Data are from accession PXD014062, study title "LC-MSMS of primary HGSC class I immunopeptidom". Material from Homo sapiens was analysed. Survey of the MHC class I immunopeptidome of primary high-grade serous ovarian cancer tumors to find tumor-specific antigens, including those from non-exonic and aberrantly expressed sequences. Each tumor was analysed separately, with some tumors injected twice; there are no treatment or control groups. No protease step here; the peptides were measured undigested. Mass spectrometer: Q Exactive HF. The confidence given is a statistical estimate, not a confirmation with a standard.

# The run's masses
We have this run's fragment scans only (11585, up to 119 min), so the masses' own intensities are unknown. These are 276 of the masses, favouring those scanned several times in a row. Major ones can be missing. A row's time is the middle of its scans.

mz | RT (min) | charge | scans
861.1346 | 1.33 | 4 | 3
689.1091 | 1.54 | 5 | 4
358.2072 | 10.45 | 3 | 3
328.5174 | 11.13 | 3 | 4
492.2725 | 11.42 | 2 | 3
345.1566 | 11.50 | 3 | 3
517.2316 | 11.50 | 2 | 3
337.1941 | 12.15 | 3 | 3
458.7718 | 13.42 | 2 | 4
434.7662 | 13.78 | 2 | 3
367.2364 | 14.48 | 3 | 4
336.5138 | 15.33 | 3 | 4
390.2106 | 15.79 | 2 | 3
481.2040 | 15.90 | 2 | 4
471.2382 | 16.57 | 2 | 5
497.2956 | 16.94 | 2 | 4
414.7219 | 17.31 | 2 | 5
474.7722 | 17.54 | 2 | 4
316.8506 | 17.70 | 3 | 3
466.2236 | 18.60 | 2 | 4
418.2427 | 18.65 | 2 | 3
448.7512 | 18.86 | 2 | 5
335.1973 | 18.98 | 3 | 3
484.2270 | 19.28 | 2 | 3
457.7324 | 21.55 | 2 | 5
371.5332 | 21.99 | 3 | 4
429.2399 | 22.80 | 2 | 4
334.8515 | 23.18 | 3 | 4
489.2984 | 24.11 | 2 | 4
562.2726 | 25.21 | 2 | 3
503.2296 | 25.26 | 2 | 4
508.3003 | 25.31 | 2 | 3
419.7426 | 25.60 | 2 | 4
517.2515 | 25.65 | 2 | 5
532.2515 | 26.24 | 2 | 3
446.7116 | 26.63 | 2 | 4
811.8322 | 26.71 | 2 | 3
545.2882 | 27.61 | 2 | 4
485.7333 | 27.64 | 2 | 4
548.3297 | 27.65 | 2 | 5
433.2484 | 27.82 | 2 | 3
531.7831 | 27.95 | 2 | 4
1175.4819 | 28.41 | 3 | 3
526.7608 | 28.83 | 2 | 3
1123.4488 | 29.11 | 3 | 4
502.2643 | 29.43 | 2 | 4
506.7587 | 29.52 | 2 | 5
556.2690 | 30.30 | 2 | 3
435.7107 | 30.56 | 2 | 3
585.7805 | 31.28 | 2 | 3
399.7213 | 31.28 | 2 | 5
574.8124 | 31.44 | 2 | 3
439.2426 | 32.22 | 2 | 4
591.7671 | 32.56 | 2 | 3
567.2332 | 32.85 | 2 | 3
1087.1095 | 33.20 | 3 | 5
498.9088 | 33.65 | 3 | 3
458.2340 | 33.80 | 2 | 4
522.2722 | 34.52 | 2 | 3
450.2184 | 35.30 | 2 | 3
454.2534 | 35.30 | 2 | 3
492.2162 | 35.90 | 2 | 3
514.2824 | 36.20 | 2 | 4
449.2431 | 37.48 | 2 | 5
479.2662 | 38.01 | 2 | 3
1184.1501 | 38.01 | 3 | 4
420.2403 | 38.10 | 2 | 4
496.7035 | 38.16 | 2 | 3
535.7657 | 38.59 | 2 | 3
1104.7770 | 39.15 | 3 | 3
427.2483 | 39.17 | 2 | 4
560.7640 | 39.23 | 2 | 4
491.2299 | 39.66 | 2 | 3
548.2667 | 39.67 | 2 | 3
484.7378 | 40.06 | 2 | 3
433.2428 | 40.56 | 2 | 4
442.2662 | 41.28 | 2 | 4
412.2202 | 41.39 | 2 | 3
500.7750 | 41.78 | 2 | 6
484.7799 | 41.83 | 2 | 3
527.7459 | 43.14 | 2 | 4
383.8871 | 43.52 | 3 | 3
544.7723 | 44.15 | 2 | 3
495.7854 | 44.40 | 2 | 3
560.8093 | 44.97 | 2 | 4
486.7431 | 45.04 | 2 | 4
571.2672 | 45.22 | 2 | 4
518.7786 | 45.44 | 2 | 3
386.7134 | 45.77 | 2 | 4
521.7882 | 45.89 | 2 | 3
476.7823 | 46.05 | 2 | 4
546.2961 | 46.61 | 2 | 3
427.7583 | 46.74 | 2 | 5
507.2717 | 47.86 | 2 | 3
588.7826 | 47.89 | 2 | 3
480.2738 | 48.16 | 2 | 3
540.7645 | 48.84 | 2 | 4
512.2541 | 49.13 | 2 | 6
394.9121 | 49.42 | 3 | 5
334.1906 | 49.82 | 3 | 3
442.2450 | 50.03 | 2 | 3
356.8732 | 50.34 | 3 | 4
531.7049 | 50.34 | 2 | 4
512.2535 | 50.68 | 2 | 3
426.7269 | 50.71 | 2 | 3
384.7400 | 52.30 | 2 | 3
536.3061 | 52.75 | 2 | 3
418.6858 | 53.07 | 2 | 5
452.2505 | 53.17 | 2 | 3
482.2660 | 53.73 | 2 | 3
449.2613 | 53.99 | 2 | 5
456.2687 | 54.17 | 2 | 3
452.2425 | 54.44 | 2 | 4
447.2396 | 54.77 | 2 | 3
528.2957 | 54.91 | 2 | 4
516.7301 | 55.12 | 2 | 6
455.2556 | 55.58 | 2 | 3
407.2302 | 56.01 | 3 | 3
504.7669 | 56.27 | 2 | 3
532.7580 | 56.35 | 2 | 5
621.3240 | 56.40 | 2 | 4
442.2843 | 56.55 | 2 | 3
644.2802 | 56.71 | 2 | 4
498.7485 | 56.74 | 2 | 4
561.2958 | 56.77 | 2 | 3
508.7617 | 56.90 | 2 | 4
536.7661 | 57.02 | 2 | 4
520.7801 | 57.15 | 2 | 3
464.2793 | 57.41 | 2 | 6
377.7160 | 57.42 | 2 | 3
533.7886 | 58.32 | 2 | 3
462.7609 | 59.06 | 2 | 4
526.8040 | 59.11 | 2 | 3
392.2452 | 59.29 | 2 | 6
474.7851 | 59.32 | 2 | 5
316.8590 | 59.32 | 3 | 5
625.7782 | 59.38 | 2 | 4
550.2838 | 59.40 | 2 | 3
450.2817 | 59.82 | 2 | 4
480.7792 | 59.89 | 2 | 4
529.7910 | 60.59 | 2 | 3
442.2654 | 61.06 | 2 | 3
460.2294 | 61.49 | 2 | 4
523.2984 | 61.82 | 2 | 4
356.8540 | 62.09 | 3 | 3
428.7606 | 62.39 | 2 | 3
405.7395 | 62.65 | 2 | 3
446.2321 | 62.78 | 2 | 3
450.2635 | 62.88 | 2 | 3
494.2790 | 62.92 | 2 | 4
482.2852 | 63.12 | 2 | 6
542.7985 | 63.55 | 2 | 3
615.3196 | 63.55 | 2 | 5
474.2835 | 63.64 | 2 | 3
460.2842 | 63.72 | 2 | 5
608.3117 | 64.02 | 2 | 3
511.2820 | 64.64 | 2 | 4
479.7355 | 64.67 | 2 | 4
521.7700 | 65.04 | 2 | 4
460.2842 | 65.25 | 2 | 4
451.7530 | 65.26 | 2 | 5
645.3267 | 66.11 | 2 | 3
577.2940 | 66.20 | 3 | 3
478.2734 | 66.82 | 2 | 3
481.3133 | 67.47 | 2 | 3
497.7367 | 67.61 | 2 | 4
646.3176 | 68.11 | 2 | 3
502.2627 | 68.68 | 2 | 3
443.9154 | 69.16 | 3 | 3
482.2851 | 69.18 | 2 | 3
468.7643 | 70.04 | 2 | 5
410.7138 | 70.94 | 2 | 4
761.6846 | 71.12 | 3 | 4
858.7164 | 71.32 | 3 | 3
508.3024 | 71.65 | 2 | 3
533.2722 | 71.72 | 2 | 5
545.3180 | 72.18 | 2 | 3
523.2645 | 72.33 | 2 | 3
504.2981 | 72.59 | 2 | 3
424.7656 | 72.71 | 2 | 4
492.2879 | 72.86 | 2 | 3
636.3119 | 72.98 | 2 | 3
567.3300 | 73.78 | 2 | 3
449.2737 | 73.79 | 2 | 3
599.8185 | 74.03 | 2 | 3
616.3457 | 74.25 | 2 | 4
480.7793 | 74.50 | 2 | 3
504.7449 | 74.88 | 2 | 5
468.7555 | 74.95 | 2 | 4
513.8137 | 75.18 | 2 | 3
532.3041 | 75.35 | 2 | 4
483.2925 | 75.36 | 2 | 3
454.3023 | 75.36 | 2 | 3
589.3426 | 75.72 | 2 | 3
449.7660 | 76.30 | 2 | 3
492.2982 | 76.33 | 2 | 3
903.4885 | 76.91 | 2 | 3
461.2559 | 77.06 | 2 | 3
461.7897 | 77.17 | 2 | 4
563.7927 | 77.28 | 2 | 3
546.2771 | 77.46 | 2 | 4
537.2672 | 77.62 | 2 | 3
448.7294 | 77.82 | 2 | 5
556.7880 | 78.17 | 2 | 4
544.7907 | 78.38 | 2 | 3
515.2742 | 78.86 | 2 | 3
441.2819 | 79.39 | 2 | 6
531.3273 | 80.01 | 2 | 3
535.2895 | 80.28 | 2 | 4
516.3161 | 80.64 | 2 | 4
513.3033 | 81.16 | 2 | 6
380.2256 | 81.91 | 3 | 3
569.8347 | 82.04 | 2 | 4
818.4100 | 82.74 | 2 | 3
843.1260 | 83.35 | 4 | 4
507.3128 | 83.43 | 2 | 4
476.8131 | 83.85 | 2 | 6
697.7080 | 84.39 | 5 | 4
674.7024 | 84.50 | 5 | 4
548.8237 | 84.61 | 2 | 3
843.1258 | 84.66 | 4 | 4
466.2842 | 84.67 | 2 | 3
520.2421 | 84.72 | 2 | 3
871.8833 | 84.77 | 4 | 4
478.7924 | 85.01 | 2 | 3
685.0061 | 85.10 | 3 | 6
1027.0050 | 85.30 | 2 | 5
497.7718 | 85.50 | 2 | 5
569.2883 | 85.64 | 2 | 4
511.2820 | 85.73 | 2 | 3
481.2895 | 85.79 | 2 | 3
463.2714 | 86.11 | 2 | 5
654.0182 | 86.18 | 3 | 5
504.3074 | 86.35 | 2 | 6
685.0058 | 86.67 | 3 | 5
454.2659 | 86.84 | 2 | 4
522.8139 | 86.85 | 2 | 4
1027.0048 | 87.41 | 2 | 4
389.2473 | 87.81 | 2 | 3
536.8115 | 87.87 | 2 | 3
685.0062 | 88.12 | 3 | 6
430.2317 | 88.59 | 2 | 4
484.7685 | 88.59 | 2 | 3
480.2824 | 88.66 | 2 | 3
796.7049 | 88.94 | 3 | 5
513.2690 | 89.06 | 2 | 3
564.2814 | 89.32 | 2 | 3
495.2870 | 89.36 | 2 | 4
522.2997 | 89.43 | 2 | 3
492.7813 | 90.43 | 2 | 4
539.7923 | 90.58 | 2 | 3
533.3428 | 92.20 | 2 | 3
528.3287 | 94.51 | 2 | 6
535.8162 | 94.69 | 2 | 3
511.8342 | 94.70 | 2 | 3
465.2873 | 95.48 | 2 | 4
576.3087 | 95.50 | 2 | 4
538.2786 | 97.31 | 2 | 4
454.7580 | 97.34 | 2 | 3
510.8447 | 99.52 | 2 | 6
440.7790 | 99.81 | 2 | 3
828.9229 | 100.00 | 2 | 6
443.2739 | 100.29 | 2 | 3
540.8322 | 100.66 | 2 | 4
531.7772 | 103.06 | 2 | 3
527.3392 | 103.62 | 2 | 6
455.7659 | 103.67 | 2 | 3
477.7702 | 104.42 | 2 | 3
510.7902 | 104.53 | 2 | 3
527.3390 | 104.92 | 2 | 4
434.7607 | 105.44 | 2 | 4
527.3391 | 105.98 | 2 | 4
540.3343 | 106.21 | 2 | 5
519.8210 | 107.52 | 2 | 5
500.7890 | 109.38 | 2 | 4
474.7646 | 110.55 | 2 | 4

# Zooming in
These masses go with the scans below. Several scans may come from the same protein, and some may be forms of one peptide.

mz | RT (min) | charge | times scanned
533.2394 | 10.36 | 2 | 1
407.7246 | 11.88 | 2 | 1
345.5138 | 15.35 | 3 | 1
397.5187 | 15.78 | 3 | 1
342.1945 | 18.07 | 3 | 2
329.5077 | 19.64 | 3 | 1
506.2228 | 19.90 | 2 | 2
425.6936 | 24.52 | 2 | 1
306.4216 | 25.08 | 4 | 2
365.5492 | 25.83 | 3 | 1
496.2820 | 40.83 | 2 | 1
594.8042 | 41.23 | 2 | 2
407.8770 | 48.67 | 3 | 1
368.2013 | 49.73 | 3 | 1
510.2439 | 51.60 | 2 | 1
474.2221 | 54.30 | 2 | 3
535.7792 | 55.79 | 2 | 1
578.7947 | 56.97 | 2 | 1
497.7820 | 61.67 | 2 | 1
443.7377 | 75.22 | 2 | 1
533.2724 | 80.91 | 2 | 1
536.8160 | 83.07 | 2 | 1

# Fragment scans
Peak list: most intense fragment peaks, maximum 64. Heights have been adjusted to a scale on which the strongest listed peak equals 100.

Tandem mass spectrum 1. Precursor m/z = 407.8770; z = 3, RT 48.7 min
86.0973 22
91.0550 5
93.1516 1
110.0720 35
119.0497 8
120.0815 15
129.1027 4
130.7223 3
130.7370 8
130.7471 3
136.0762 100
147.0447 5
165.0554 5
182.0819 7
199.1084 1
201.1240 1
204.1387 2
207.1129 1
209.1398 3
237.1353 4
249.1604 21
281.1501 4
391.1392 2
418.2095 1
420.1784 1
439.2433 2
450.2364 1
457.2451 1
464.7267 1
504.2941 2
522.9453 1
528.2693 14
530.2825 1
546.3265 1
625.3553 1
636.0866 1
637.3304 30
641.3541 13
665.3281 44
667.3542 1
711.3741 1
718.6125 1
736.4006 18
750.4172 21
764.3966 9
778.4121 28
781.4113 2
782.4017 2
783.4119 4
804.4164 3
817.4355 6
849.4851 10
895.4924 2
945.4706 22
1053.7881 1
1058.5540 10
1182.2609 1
What each peak is: y1 +Y at 182.0819 | y2 +V at 281.1501 | y3 +H at 418.2095 | y5 +RH at 711.3741 | y7 +SF at 945.4706 | y8 +I at 1058.5540 | b5 at 667.3542 | b6 +H at 804.4164 | y7-NH3²⁺ at 464.7267 | a2 at 249.1604 | int. IS at 201.1240 | int. HV-CO at 209.1398 | int. HV at 237.1353 | int. ISFR at 504.2941 | int. SFRH at 528.2693 | immonium L/I at 86.0973 | immonium H at 110.0720 | immonium F at 120.0815 | immonium Y at 136.0762
Best hit: YISFRHHVY
Confidence: 99%
Source protein: U3 small nucleolar ribonucleoprotein protein IMP4 (IMP4, Q96G21)

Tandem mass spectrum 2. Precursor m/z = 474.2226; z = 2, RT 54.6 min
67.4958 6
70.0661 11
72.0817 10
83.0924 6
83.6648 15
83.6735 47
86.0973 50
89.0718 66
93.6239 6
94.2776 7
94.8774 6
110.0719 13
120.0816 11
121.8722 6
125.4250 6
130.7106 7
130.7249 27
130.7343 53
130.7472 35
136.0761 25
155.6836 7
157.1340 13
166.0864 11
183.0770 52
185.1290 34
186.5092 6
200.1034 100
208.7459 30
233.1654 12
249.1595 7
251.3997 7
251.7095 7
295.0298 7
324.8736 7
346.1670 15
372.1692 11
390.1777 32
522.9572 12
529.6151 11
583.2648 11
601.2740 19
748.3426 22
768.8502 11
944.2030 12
What each peak is: y1 +F at 166.0864 | y3 +HS at 390.1777 | y5 +PN at 601.2740 | y6 +F at 748.3426 | b2 +AQ at 200.1034 | y3-H2O at 372.1692 | y5-H2O at 583.2648 | b2-NH3 at 183.0770 | immonium P at 70.0661 | immonium H at 110.0719 | immonium F at 120.0816
Best hit: AQFPNHSF
Confidence: 98%
Source protein: Wilms tumor protein (WT1, P19544)

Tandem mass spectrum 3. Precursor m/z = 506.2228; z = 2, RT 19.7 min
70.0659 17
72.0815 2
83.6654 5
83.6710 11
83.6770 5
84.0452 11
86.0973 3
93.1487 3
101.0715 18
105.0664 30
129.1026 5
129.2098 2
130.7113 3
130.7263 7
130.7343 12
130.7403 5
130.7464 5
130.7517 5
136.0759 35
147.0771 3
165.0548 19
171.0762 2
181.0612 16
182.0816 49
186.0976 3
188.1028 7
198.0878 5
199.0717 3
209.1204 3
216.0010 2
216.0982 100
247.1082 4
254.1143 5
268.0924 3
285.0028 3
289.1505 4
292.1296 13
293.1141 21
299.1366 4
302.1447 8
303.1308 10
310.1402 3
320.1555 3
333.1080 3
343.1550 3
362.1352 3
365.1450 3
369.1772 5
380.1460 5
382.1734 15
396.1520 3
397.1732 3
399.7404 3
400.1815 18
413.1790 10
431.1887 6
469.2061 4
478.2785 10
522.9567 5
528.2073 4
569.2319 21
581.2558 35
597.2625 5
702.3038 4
What each peak is: y1 +Y at 182.0816 | y2 +Q at 310.1402 | y3 +S at 397.1732 | y5 +PS at 581.2558 | b2 +SQ at 216.0982 | b3 +S at 303.1308 | b4 +Q at 431.1887 | b7 +PSS at 702.3038 | y2-H2O at 292.1296 | y2-NH3 at 293.1141 | y3-NH3 at 380.1460 | b2-H2O at 198.0878 | b2-NH3 at 199.0717 | b4-H2O at 413.1790 | b6-H2O at 597.2625 | a2 at 188.1028 | int. SQPS at 400.1815 | immonium P at 70.0659 | immonium Q-NH3 at 84.0452 | immonium Q at 101.0715 | immonium Y at 136.0759
Best hit: SQSQPSSQY
Confidence: 99%
Source protein: FERM domain-containing protein 4A (FRMD4A, Q9P2Q2)

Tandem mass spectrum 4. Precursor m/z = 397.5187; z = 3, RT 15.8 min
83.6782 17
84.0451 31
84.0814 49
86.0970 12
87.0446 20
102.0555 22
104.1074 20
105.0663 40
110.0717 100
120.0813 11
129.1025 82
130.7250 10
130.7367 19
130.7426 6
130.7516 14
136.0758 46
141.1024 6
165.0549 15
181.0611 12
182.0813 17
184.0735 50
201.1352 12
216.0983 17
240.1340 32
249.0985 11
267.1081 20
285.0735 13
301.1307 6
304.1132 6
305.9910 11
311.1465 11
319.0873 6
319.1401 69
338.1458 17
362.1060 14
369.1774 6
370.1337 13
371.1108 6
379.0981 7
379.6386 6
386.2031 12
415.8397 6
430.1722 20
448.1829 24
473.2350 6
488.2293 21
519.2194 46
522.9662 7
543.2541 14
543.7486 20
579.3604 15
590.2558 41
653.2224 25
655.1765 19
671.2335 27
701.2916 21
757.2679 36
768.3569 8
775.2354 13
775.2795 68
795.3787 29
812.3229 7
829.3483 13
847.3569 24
What each peak is: y1 +Y at 182.0813 | y2 +H at 319.1401 | y3 +E at 448.1829 | y4 +A at 519.2194 | y5 +A at 590.2558 | y7 +EQ at 847.3569 | y8²⁺ +K at 488.2293 | b2 +SQ at 216.0983 | b4 +KE at 473.2350 | y2-H2O at 301.1307 | y3-H2O at 430.1722 | y6-NH3 at 701.2916 | y7-H2O at 829.3483 | y9-H2O²⁺ at 543.2541 | y9-NH3²⁺ at 543.7486 | int. AEH at 338.1458 | int. QKE at 386.2031 | immonium E-H2O at 84.0451 | immonium K-NH3 at 84.0814 | immonium E at 102.0555 | immonium H at 110.0717 | immonium Y at 136.0758
Best hit: SQKEQAAEHY
Confidence: 99%
Source protein: Nuclear mitotic apparatus protein 1 (NUMA1, Q14980)

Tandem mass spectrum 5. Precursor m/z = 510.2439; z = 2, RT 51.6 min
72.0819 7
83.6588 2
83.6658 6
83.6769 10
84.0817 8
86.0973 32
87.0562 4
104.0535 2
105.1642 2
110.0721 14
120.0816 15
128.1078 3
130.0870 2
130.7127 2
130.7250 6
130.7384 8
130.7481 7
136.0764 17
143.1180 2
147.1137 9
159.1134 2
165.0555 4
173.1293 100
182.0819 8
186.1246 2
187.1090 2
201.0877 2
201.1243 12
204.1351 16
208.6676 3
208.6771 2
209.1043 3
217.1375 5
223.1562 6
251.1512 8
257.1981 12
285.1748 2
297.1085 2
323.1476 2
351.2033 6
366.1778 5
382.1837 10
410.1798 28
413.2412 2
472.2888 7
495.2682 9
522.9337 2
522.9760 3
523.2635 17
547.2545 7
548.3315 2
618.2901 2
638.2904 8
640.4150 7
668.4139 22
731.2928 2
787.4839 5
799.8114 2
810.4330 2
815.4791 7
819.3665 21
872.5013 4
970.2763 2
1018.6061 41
What each peak is: y1 +Y at 182.0819 | y2 +D at 297.1085 | y4 +HI at 547.2545 | y5 +A at 618.2901 | y7 +SN at 819.3665 | b2 +SL at 201.1243 | a2 at 173.1293 | int. AH at 209.1043 | int. HI-CO at 223.1562 | int. HI at 251.1512 | int. NAH at 323.1476 | int. HID at 366.1778 | int. SNAH at 410.1798 | immonium L/I at 86.0973 | immonium N at 87.0562 | immonium H at 110.0721 | immonium Y at 136.0764
Best hit: SLSNAHIDY
Confidence: 99%
Source protein: Host cell factor 1 (HCFC1, P51610)

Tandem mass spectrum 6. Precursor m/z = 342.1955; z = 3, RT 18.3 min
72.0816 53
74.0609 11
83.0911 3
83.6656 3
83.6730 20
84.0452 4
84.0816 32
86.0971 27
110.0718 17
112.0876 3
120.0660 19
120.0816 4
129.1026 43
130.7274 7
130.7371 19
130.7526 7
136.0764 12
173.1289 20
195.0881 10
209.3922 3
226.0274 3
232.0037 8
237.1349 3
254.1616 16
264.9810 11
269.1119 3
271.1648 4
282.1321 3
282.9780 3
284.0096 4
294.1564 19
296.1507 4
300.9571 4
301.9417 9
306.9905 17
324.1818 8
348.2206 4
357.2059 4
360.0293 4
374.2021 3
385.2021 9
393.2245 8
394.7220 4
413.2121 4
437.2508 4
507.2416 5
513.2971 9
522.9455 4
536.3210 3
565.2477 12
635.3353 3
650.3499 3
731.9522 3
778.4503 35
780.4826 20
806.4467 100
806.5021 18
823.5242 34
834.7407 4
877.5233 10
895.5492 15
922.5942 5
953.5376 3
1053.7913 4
What each peak is: y1 +T at 120.0660 | y4 +GHV at 413.2121 | b2 +RP at 254.1616 | b3 +M at 385.2021 | b4 +K at 513.2971 | b7 +VGH at 806.4467 | b2-NH3 at 237.1349 | b7-H2O²⁺ at 394.7220 | a3 at 357.2059 | a7 at 778.4503 | int. VGH at 294.1564 | int. VGHV at 393.2245 | int. PMKVGH at 650.3499 | immonium V at 72.0816 | immonium T at 74.0609 | immonium K-NH3 at 84.0816 | immonium H at 110.0718 | immonium R-NH3 at 112.0876
Best hit: RPMKVGHVT
Confidence: 99%
Source protein: RNA-binding protein 39 (RBM39, Q14498)

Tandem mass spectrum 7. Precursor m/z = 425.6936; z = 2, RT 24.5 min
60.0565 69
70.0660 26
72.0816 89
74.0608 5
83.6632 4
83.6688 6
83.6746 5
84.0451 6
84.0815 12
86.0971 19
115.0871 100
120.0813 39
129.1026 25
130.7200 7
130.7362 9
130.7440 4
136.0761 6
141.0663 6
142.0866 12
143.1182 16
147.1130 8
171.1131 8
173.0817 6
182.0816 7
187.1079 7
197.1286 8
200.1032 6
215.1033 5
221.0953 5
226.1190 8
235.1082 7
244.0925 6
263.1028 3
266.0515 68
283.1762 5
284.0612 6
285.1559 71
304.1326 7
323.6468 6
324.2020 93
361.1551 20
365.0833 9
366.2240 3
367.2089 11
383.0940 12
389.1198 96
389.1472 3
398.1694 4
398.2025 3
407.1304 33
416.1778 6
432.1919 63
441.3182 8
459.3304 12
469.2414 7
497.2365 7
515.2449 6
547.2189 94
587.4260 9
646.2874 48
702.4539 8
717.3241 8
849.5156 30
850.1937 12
What each peak is: none
Best hit: none found

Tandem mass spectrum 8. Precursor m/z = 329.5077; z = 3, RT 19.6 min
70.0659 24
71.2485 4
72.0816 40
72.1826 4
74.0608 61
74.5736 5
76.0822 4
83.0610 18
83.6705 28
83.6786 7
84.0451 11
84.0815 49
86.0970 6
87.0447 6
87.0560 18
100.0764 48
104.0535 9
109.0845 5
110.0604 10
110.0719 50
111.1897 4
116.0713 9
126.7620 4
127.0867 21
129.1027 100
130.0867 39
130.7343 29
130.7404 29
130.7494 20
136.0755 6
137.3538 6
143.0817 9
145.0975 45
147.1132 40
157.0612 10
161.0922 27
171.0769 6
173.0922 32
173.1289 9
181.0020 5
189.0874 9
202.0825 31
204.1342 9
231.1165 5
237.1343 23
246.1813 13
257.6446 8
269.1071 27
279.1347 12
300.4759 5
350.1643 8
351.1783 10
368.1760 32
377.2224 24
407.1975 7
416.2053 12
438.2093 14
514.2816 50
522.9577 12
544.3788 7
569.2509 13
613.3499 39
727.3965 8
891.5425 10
What each peak is: y1 +K at 147.1132 | y1²⁺ at 74.0608 | y2 +V at 246.1813 | y3 +M at 377.2224 | y4 +H at 514.2816 | y4²⁺ at 257.6446 | y5 +V at 613.3499 | y6 +N at 727.3965 | b2 +AT at 173.0922 | y1-H2O at 129.1027 | y1-NH3 at 130.0867 | a2 at 145.0975 | int. NVH at 351.1783 | int. VHM at 368.1760 | int. SNVH at 438.2093 | immonium V at 72.0816 | immonium K-NH3 at 84.0815 | immonium N at 87.0560 | immonium M at 104.0535 | immonium H at 110.0719
Best hit: ATSNVHMVK
Confidence: 99%
Source protein: KN motif and ankyrin repeat domain-containing protein 2 (KANK2, Q63ZY3)

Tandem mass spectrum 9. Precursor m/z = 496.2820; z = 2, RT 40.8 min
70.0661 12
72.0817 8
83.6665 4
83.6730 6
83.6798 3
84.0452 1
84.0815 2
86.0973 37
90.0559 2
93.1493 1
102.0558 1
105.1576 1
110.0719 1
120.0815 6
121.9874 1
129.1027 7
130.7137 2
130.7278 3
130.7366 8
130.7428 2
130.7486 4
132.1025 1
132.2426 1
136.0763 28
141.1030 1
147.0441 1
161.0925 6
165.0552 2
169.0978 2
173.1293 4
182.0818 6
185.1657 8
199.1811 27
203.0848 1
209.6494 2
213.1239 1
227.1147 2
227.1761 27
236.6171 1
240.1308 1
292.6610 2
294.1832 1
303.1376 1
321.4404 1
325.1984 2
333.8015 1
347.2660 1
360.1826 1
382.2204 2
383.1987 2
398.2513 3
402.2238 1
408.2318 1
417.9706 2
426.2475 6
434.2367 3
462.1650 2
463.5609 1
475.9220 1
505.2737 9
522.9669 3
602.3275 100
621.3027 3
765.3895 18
What each peak is: y4 at 434.2367 | y5 +A at 505.2737 | y6 +P at 602.3275 | y7 +Y at 765.3895 | y7²⁺ at 383.1987 | b2 +IL at 227.1761 | y6-H2O²⁺ at 292.6610 | a2 at 199.1811 | int. PA-CO at 141.1030 | int. PA at 169.0978 | immonium P at 70.0661 | immonium L/I at 86.0973 | immonium Y at 136.0763
Best hit: ILYPATTGR
Confidence: 85%
Source protein: Peroxiredoxin-6 (PRDX6, P30041)

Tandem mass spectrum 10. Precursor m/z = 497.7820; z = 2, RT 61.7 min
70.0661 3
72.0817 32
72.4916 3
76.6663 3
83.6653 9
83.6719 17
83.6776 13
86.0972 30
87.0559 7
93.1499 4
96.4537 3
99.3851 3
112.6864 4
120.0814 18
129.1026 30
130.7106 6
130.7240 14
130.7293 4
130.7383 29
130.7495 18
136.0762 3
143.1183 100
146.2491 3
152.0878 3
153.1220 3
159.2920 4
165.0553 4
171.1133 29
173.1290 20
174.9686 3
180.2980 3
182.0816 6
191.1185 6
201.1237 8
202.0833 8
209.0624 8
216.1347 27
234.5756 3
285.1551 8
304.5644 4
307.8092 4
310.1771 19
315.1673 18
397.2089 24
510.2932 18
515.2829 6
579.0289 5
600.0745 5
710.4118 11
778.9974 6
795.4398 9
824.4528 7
What each peak is: y1 +Y at 182.0816 | y2 +K at 310.1771 | y3 +S at 397.2089 | y4 +I at 510.2932 | y6 +SL at 710.4118 | y7 +N at 824.4528 | b2 +AV at 171.1133 | b3 +N at 285.1551 | a2 at 143.1183 | int. SL-CO at 173.1290 | int. SL at 201.1237 | int. NS at 202.0833 | int. SK at 216.1347 | int. NSL at 315.1673 | immonium V at 72.0817 | immonium L/I at 86.0972 | immonium N at 87.0559 | immonium Y at 136.0762
Best hit: AVNSLISKY
Confidence: 99%
Source protein: E3 UFM1-protein ligase 1 (UFL1, O94874)

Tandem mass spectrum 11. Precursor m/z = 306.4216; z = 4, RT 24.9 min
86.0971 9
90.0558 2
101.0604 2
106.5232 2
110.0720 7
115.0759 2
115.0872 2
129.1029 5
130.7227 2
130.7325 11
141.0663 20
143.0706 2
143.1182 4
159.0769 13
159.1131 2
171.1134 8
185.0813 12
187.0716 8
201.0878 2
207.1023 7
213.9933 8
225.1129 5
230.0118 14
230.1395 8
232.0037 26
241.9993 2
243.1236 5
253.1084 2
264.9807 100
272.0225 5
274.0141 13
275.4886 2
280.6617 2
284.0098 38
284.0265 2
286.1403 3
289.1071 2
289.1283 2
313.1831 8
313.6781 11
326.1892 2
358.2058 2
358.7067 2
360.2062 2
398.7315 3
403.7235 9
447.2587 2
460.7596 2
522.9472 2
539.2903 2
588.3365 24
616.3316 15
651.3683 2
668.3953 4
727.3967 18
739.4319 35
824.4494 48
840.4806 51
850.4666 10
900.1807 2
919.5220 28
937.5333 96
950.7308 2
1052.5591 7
What each peak is: y5 at 668.3953 | y6 +A at 739.4319 | y7 +T at 840.4806 | y8 +P at 937.5333 | y8³⁺ at 313.1831 | y9 +D at 1052.5591 | b2 +VA at 171.1134 | b3 +D at 286.1403 | y3-NH3 at 358.2058 | y5-NH3 at 651.3683 | y5-NH3²⁺ at 326.1892 | y8-H2O at 919.5220 | y8-NH3²⁺ at 460.7596 | a2 at 143.1182 | immonium L/I at 86.0971 | immonium H at 110.0720
Best hit: VADPTAHRRSL
Confidence: 99%
Source protein: KN motif and ankyrin repeat domain-containing protein 2 (KANK2, Q63ZY3)

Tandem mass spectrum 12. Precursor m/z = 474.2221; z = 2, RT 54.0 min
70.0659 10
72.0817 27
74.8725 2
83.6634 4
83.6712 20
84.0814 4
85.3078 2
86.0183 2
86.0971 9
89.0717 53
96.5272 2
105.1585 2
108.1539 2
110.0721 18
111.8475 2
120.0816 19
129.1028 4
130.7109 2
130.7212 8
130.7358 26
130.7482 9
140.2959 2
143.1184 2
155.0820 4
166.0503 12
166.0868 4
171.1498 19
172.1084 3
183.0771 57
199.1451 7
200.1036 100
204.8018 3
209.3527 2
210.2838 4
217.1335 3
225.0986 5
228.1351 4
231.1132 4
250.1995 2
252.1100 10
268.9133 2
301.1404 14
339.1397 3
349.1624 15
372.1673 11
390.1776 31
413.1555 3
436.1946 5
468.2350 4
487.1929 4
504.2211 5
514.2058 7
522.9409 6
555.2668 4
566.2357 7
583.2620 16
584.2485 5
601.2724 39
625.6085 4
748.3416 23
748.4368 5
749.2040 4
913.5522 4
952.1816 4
The same precursor as scan 2. The peaks in common include scan 2's b2, y1, y3, y5 and y6.
What each peak is: y1 +F at 166.0868 | y3 +HS at 390.1776 | y4 +N at 504.2211 | y5 +P at 601.2724 | y5²⁺ at 301.1404 | y6 +F at 748.3416 | b2 +AQ at 200.1036 | y3-H2O at 372.1673 | y4-NH3 at 487.1929 | y5-H2O at 583.2620 | y5-NH3 at 584.2485 | b2-NH3 at 183.0771 | a2 at 172.1084 | int. HS at 225.0986 | int. NH at 252.1100 | int. NHS at 339.1397 | int. PNH at 349.1624 | int. PNHS at 436.1946 | immonium P at 70.0659 | immonium H at 110.0721 | immonium F at 120.0816
Best hit: AQFPNHSF
Confidence: 99%
Source protein: Wilms tumor protein (WT1, P19544)

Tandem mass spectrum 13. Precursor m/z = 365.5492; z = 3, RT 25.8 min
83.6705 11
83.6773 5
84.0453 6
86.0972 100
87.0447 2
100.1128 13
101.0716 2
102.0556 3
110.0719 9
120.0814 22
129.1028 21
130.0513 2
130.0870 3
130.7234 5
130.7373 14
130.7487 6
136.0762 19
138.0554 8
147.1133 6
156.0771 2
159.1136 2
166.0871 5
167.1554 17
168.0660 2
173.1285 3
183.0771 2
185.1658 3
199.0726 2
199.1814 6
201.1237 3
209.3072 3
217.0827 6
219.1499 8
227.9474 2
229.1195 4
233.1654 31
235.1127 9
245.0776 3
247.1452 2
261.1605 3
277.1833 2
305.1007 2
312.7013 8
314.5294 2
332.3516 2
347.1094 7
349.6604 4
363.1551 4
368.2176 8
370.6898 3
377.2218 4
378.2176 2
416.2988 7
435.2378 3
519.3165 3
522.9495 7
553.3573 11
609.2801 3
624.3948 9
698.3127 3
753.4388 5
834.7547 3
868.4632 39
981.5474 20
What each peak is: y1 +K at 147.1133 | y3 +RL at 416.2988 | y4 +H at 553.3573 | y4²⁺ at 277.1833 | y5 +A at 624.3948 | y5²⁺ at 312.7013 | y6 +E at 753.4388 | y6²⁺ at 377.2218 | y7 +D at 868.4632 | y8 +I at 981.5474 | y1-H2O at 129.1028 | y1-NH3 at 130.0870 | y6-H2O²⁺ at 368.2176 | a2 at 199.1814 | int. ID-CO at 201.1237 | int. DE-CO at 217.0827 | int. ID at 229.1195 | int. DE at 245.0776 | immonium E-H2O at 84.0453 | immonium L/I at 86.0972 | immonium E at 102.0556 | immonium H at 110.0719
Best hit: IIDEAHRLK
Confidence: 99%
Source protein: Chromodomain-helicase-DNA-binding protein 8 (CHD8, Q9HCK8) (or a close relative)

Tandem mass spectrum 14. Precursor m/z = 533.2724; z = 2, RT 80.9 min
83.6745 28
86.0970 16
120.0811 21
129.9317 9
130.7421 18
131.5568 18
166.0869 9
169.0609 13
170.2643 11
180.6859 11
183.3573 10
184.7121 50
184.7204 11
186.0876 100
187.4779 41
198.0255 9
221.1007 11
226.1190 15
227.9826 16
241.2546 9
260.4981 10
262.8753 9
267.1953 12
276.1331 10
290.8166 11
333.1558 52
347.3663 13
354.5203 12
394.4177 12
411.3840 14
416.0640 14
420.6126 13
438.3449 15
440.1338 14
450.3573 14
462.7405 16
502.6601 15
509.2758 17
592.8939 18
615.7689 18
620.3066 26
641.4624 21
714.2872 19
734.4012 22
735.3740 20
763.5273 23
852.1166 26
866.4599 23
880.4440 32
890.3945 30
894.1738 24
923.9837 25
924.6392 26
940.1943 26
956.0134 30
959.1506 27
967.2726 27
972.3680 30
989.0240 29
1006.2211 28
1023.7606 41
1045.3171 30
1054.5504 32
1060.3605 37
What each peak is: y1 +F at 166.0869 | y5 at 620.3066 | b2 +GQ at 186.0876 | b3 +F at 333.1558 | y2-H2O at 276.1331 | b2-NH3 at 169.0609 | immonium L/I at 86.0970 | immonium F at 120.0811
Best hit: GQFLPQTQF
Confidence: 65%
Source protein: Histone acetyltransferase p300 (EP300, Q09472), if the peptide is right

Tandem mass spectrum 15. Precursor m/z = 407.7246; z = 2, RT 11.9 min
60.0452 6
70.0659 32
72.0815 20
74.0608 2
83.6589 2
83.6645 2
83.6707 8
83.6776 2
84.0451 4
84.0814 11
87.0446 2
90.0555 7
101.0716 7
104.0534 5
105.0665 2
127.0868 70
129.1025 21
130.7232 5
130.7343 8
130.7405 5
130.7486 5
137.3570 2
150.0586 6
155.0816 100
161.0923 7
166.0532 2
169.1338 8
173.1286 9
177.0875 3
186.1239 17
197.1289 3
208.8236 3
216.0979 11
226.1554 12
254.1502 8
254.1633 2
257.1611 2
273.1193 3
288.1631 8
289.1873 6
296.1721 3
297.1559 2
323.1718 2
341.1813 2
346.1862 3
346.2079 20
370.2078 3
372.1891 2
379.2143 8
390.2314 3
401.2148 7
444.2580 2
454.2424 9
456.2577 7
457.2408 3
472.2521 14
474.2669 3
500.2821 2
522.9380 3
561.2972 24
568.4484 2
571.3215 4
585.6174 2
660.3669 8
What each peak is: y1 +A at 90.0555 | y2 +A at 161.0923 | y3 +K at 289.1873 | y4 +G at 346.2079 | y5 +Q at 474.2669 | y6 +S at 561.2972 | y7 +V at 660.3669 | y8²⁺ +P at 379.2143 | b2 +GP at 155.0816 | b3 +V at 254.1502 | b4 +S at 341.1813 | y5-NH3 at 457.2408 | y8-H2O²⁺ at 370.2078 | b4-H2O at 323.1718 | a2 at 127.0868 | a3 at 226.1554 | int. PV-CO at 169.1338 | int. GK at 186.1239 | int. PV at 197.1289 | int. SQ at 216.0979 | int. GKA at 257.1611 | int. SQG at 273.1193 | int. VSQG at 372.1891 | int. SQGK at 401.2148 | immonium S at 60.0452 | immonium P at 70.0659 | immonium V at 72.0815 | immonium Q-NH3 at 84.0451 | immonium K-NH3 at 84.0814 | immonium Q at 101.0716
Best hit: GPVSQGKAA
Confidence: 99%
Source protein: Histone acetyltransferase p300 (EP300, Q09472)

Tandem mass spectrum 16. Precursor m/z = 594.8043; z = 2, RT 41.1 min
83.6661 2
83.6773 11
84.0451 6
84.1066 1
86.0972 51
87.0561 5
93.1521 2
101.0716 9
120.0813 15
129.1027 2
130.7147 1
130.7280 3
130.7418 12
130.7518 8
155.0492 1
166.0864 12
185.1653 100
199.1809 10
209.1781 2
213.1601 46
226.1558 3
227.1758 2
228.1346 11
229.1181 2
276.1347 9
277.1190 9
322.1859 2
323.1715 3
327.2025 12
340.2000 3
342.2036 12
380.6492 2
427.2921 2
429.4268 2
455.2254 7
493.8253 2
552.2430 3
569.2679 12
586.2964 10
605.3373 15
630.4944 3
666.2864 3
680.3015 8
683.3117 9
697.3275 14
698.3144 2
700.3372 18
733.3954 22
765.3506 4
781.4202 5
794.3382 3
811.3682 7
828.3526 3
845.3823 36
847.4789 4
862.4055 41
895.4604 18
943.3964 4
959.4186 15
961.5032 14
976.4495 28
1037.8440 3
What each peak is: y1 +F at 166.0864 | y6 at 765.3506 | y7 +P at 862.4055 | y8 +N at 976.4495 | b2 +VI at 213.1601 | b3 +N at 327.2025 | b7 at 781.4202 | b8 +N at 895.4604 | y2-H2O at 276.1347 | y2-NH3 at 277.1190 | y7-NH3 at 845.3823 | y8-NH3 at 959.4186 | a2 at 185.1653 | precursor-NH3²⁺ at 586.2964 | int. PK at 226.1558 | int. IN at 228.1346 | int. NPK at 340.2000 | int. NPKD at 455.2254 | int. PKDNN at 569.2679 | int. PKDNNQ at 697.3275 | immonium Q-NH3 at 84.0451 | immonium L/I at 86.0972 | immonium N at 87.0561 | immonium Q at 101.0716 | immonium F at 120.0813
Best hit: VINPKDNNQF
Confidence: 99%
Source protein: Coatomer subunit beta' (COPB2, P35606)

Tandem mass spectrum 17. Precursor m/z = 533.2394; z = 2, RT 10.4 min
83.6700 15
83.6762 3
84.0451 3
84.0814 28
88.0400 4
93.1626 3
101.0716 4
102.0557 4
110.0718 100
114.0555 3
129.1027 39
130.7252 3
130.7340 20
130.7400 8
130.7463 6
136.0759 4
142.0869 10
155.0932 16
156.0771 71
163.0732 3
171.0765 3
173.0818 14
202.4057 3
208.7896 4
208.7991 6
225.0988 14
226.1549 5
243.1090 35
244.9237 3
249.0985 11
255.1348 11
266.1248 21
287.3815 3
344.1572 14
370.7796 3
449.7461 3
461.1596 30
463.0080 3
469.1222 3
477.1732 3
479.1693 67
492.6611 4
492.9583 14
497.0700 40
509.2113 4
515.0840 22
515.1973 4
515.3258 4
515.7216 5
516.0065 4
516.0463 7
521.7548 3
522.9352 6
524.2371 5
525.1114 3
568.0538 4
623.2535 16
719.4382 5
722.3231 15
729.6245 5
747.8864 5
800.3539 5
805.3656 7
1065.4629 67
What each peak is: y1 +H at 156.0771 | y2 +S at 243.1090 | y3 +T at 344.1572 | y7 at 800.3539 | b2 +HQ at 266.1248 | b4 +NE at 509.2113 | b5 +N at 623.2535 | b6 +V at 722.3231 | y2-H2O at 225.0988 | b2-NH3 at 249.0985 | b7-H2O at 805.3656 | precursor-H2O²⁺ at 524.2371 | immonium E-H2O at 84.0451 | immonium Q at 101.0716 | immonium E at 102.0557 | immonium H at 110.0718
Best hit: HQNENVTSH
Confidence: 99%
Source protein: NEDD4-binding protein 2 (N4BP2, Q86UW6)

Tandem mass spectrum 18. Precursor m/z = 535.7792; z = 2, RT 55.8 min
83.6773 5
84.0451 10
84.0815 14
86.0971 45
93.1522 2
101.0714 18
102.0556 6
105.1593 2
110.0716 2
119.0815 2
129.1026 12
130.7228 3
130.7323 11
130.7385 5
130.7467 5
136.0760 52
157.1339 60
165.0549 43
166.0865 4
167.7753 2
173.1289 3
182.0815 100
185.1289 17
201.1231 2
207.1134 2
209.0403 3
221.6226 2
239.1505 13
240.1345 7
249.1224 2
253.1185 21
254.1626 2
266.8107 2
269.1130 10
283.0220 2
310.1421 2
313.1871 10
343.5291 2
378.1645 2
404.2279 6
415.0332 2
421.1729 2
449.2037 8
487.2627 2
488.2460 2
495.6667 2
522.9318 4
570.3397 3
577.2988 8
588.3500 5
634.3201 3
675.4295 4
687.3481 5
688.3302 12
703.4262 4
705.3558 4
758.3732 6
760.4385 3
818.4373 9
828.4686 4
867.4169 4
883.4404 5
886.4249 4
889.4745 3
What each peak is: y1 +Y at 182.0815 | y2 +A at 253.1185 | y6 at 758.3732 | y7 +Q at 886.4249 | b2 +AL at 185.1289 | b3 +Q at 313.1871 | b5 +KF at 588.3500 | b7 +TE at 818.4373 | b8 +A at 889.4745 | b5-H2O at 570.3397 | a2 at 157.1339 | int. FT at 249.1224 | int. FTE at 378.1645 | int. QKF at 404.2279 | int. FTEA at 449.2037 | immonium E-H2O at 84.0451 | immonium K-NH3 at 84.0815 | immonium L/I at 86.0971 | immonium Q at 101.0714 | immonium E at 102.0556 | immonium Y at 136.0760
Best hit: ALQKFTEAY
Confidence: 98%
Source protein: Leucine-rich repeat-containing protein 42 (LRRC42, Q9Y546)

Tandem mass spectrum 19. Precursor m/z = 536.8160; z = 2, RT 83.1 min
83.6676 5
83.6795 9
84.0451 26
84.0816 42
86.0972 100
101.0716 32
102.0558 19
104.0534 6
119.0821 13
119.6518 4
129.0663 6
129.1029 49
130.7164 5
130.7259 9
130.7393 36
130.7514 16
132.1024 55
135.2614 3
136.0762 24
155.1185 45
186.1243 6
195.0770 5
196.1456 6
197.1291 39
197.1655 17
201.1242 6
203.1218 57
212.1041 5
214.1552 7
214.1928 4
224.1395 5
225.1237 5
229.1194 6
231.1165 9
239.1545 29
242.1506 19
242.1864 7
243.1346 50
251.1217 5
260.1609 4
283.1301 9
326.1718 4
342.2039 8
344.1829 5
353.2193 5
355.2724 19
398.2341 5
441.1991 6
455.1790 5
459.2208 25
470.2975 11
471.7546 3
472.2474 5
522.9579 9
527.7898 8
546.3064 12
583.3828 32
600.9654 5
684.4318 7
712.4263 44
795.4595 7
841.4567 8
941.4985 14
What each peak is: y1 +L at 132.1024 | y2 +Q at 260.1609 | b2 +KI at 242.1864 | b3 +L at 355.2724 | b4 +D at 470.2975 | b5 +L at 583.3828 | b6 +E at 712.4263 | y2-H2O at 242.1506 | y2-NH3 at 243.1346 | y3-NH3 at 344.1829 | b7-H2O at 795.4595 | b7-H2O²⁺ at 398.2341 | a2 at 214.1928 | a6 at 684.4318 | int. ILD at 342.2039 | immonium E-H2O at 84.0451 | immonium K-NH3 at 84.0816 | immonium L/I at 86.0972 | immonium Q at 101.0716 | immonium E at 102.0558
Best hit: KILDLETQL
Confidence: 99%
Source protein: Outer dense fiber protein 2 (ODF2, Q5BJF6)

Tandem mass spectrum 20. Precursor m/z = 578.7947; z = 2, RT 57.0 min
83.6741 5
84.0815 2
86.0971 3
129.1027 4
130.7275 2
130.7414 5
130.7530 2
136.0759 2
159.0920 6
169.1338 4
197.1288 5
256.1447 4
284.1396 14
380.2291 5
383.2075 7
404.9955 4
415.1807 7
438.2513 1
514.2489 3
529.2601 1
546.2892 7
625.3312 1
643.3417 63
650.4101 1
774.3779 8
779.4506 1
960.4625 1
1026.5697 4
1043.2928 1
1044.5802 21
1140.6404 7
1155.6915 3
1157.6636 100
What each peak is: y6 at 546.2892 | y7 +P at 643.3417 | y8 +M at 774.3779 | y9 +W at 960.4625 | y10²⁺ +P at 529.2601 | b2 +VP at 197.1288 | b3 +W at 383.2075 | b4 +M at 514.2489 | y7-H2O at 625.3312 | a2 at 169.1338 | int. PPGK at 380.2291 | int. PWM at 415.1807 | immonium K-NH3 at 84.0815 | immonium W at 159.0920
Best hit: VPWMPPGKSSA
Confidence: 99%
Source protein: Outer dense fiber protein 2 (ODF2, Q5BJF6)

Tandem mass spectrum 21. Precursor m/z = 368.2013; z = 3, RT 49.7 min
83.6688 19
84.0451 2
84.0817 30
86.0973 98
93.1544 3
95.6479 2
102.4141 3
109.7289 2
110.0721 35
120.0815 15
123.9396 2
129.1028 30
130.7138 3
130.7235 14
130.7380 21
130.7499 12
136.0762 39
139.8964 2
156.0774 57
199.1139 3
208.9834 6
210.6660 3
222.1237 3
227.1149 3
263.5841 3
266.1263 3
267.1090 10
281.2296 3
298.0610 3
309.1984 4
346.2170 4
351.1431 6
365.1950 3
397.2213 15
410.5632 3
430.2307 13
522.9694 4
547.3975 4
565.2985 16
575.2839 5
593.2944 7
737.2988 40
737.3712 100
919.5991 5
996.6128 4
What each peak is: y1 +H at 156.0774 | y3 +LQ at 397.2213 | y3²⁺ at 199.1139 | b4 at 430.2307 | b5 +Y at 593.2944 | y2-H2O at 266.1263 | y2-NH3 at 267.1090 | b5-H2O at 575.2839 | a5 at 565.2985 | immonium Q-NH3 at 84.0451 | immonium K-NH3 at 84.0817 | immonium L/I at 86.0973 | immonium H at 110.0721 | immonium Y at 136.0762
Best hit: KVSDYILQH
Confidence: 98%
Source protein: Astrotactin-2 (ASTN2, O75129)

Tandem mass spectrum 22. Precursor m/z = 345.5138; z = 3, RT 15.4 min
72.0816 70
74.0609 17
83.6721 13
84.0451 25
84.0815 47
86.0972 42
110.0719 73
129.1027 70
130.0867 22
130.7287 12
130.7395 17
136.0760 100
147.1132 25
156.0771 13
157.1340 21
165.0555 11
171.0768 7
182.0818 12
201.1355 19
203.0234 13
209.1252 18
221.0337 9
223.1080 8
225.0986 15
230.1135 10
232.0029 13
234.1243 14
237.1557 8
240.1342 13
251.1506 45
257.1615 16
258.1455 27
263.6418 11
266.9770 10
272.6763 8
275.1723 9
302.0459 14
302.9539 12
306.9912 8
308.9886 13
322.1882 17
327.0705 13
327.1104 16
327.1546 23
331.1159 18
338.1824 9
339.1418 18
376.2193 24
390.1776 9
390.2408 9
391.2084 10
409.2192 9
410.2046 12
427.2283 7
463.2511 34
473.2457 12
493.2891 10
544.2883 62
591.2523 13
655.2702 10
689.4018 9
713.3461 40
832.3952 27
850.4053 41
What each peak is: y1 +K at 147.1132 | y1²⁺ at 74.0609 | y2 +Q at 275.1723 | y3 +T at 376.2193 | y4 +S at 463.2511 | y6 +SY at 713.3461 | y7 +H at 850.4053 | b3 +ALH at 322.1882 | b4 +S at 409.2192 | y1-H2O at 129.1027 | y1-NH3 at 130.0867 | y2-H2O at 257.1615 | y2-NH3 at 258.1455 | y7-H2O at 832.3952 | y8-H2O²⁺ at 473.2457 | b4-H2O at 391.2084 | a2 at 157.1340 | int. HS at 225.0986 | int. TQ at 230.1135 | int. LH at 251.1506 | int. LHS at 338.1824 | immonium Q-NH3 at 84.0451 | immonium K-NH3 at 84.0815 | immonium L/I at 86.0972 | immonium H at 110.0719 | immonium Y at 136.0760
Best hit: ALHSYSTQK
Confidence: 99%
Source protein: TRIO and F-actin-binding protein (TRIOBP, Q9H2D6)

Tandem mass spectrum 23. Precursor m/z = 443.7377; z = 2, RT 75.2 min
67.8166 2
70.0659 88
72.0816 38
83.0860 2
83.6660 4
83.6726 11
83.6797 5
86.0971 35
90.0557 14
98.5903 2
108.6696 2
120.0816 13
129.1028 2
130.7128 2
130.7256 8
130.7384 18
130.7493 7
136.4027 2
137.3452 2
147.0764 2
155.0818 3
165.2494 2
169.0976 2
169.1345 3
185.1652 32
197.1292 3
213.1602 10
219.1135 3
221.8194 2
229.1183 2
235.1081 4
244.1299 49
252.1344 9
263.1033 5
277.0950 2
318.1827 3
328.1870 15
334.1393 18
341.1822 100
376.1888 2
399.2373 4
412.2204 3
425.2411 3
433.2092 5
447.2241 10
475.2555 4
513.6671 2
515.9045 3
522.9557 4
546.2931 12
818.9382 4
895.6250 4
What each peak is: y1 +A at 90.0557 | y2 +G at 147.0764 | y3 +P at 244.1299 | y4 +P at 341.1822 | y5 +A at 412.2204 | b2 +VL at 213.1602 | b3 +D at 328.1870 | b4 +F at 475.2555 | b5 +A at 546.2931 | a2 at 185.1652 | int. PG at 155.0818 | int. AP at 169.0976 | int. FA at 219.1135 | int. LD at 229.1183 | int. DF-CO at 235.1081 | int. PPG at 252.1344 | int. DF at 263.1033 | int. DFA at 334.1393 | int. LDF at 376.1888 | int. LDFA at 447.2241 | immonium P at 70.0659 | immonium V at 72.0816 | immonium L/I at 86.0971 | immonium F at 120.0816
Best hit: VLDFAPPGA
Confidence: 99%
Source protein: Wilms tumor protein (WT1, P19544)

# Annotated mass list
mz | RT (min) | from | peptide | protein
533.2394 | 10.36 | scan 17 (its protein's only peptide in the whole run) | HQNENVTSH | N4BP2 (rests on one peptide)
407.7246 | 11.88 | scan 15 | GPVSQGKAA | EP300
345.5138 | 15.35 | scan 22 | ALHSYSTQK | TRIOBP
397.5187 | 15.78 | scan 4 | SQKEQAAEHY | NUMA1
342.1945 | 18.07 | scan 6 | RPMKVGHVT | RBM39
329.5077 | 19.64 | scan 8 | ATSNVHMVK | KANK2
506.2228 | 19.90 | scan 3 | SQSQPSSQY | FRMD4A
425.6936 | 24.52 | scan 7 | no label | -
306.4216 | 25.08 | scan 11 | VADPTAHRRSL | KANK2
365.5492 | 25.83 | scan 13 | IIDEAHRLK | CHD8 (or a close relative)
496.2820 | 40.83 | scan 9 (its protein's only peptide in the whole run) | ILYPATTGR | PRDX6 (rests on one peptide)
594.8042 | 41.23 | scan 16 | VINPKDNNQF | COPB2
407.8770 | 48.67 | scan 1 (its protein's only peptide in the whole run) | YISFRHHVY | IMP4 (rests on one peptide)
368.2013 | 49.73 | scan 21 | KVSDYILQH | ASTN2
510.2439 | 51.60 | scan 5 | SLSNAHIDY | HCFC1
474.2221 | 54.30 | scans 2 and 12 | AQFPNHSF | WT1
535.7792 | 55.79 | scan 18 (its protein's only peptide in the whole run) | ALQKFTEAY | LRRC42 (rests on one peptide)
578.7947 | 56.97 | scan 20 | VPWMPPGKSSA | ODF2
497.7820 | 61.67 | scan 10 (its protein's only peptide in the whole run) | AVNSLISKY | UFL1 (rests on one peptide)
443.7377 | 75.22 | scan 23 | VLDFAPPGA | WT1
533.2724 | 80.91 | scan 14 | GQFLPQTQF (uncertain) | EP300, if the peptide is right
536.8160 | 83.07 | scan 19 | KILDLETQL | ODF2

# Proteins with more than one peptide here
- Scans 2, 12 and 23: 2 peptides of Wilms tumor protein (WT1, P19544). These scans cover residues 37-45 and 169-176 of its 449 residues.
- Scans 8 and 11: 2 peptides of KN motif and ankyrin repeat domain-containing protein 2 (KANK2, Q63ZY3). These scans cover residues 395-403 and 489-499 of its 851 residues.
- Scans 19 and 20: 2 peptides of Outer dense fiber protein 2 (ODF2, Q5BJF6). These scans cover residues 65-75 and 743-751 of its 829 residues.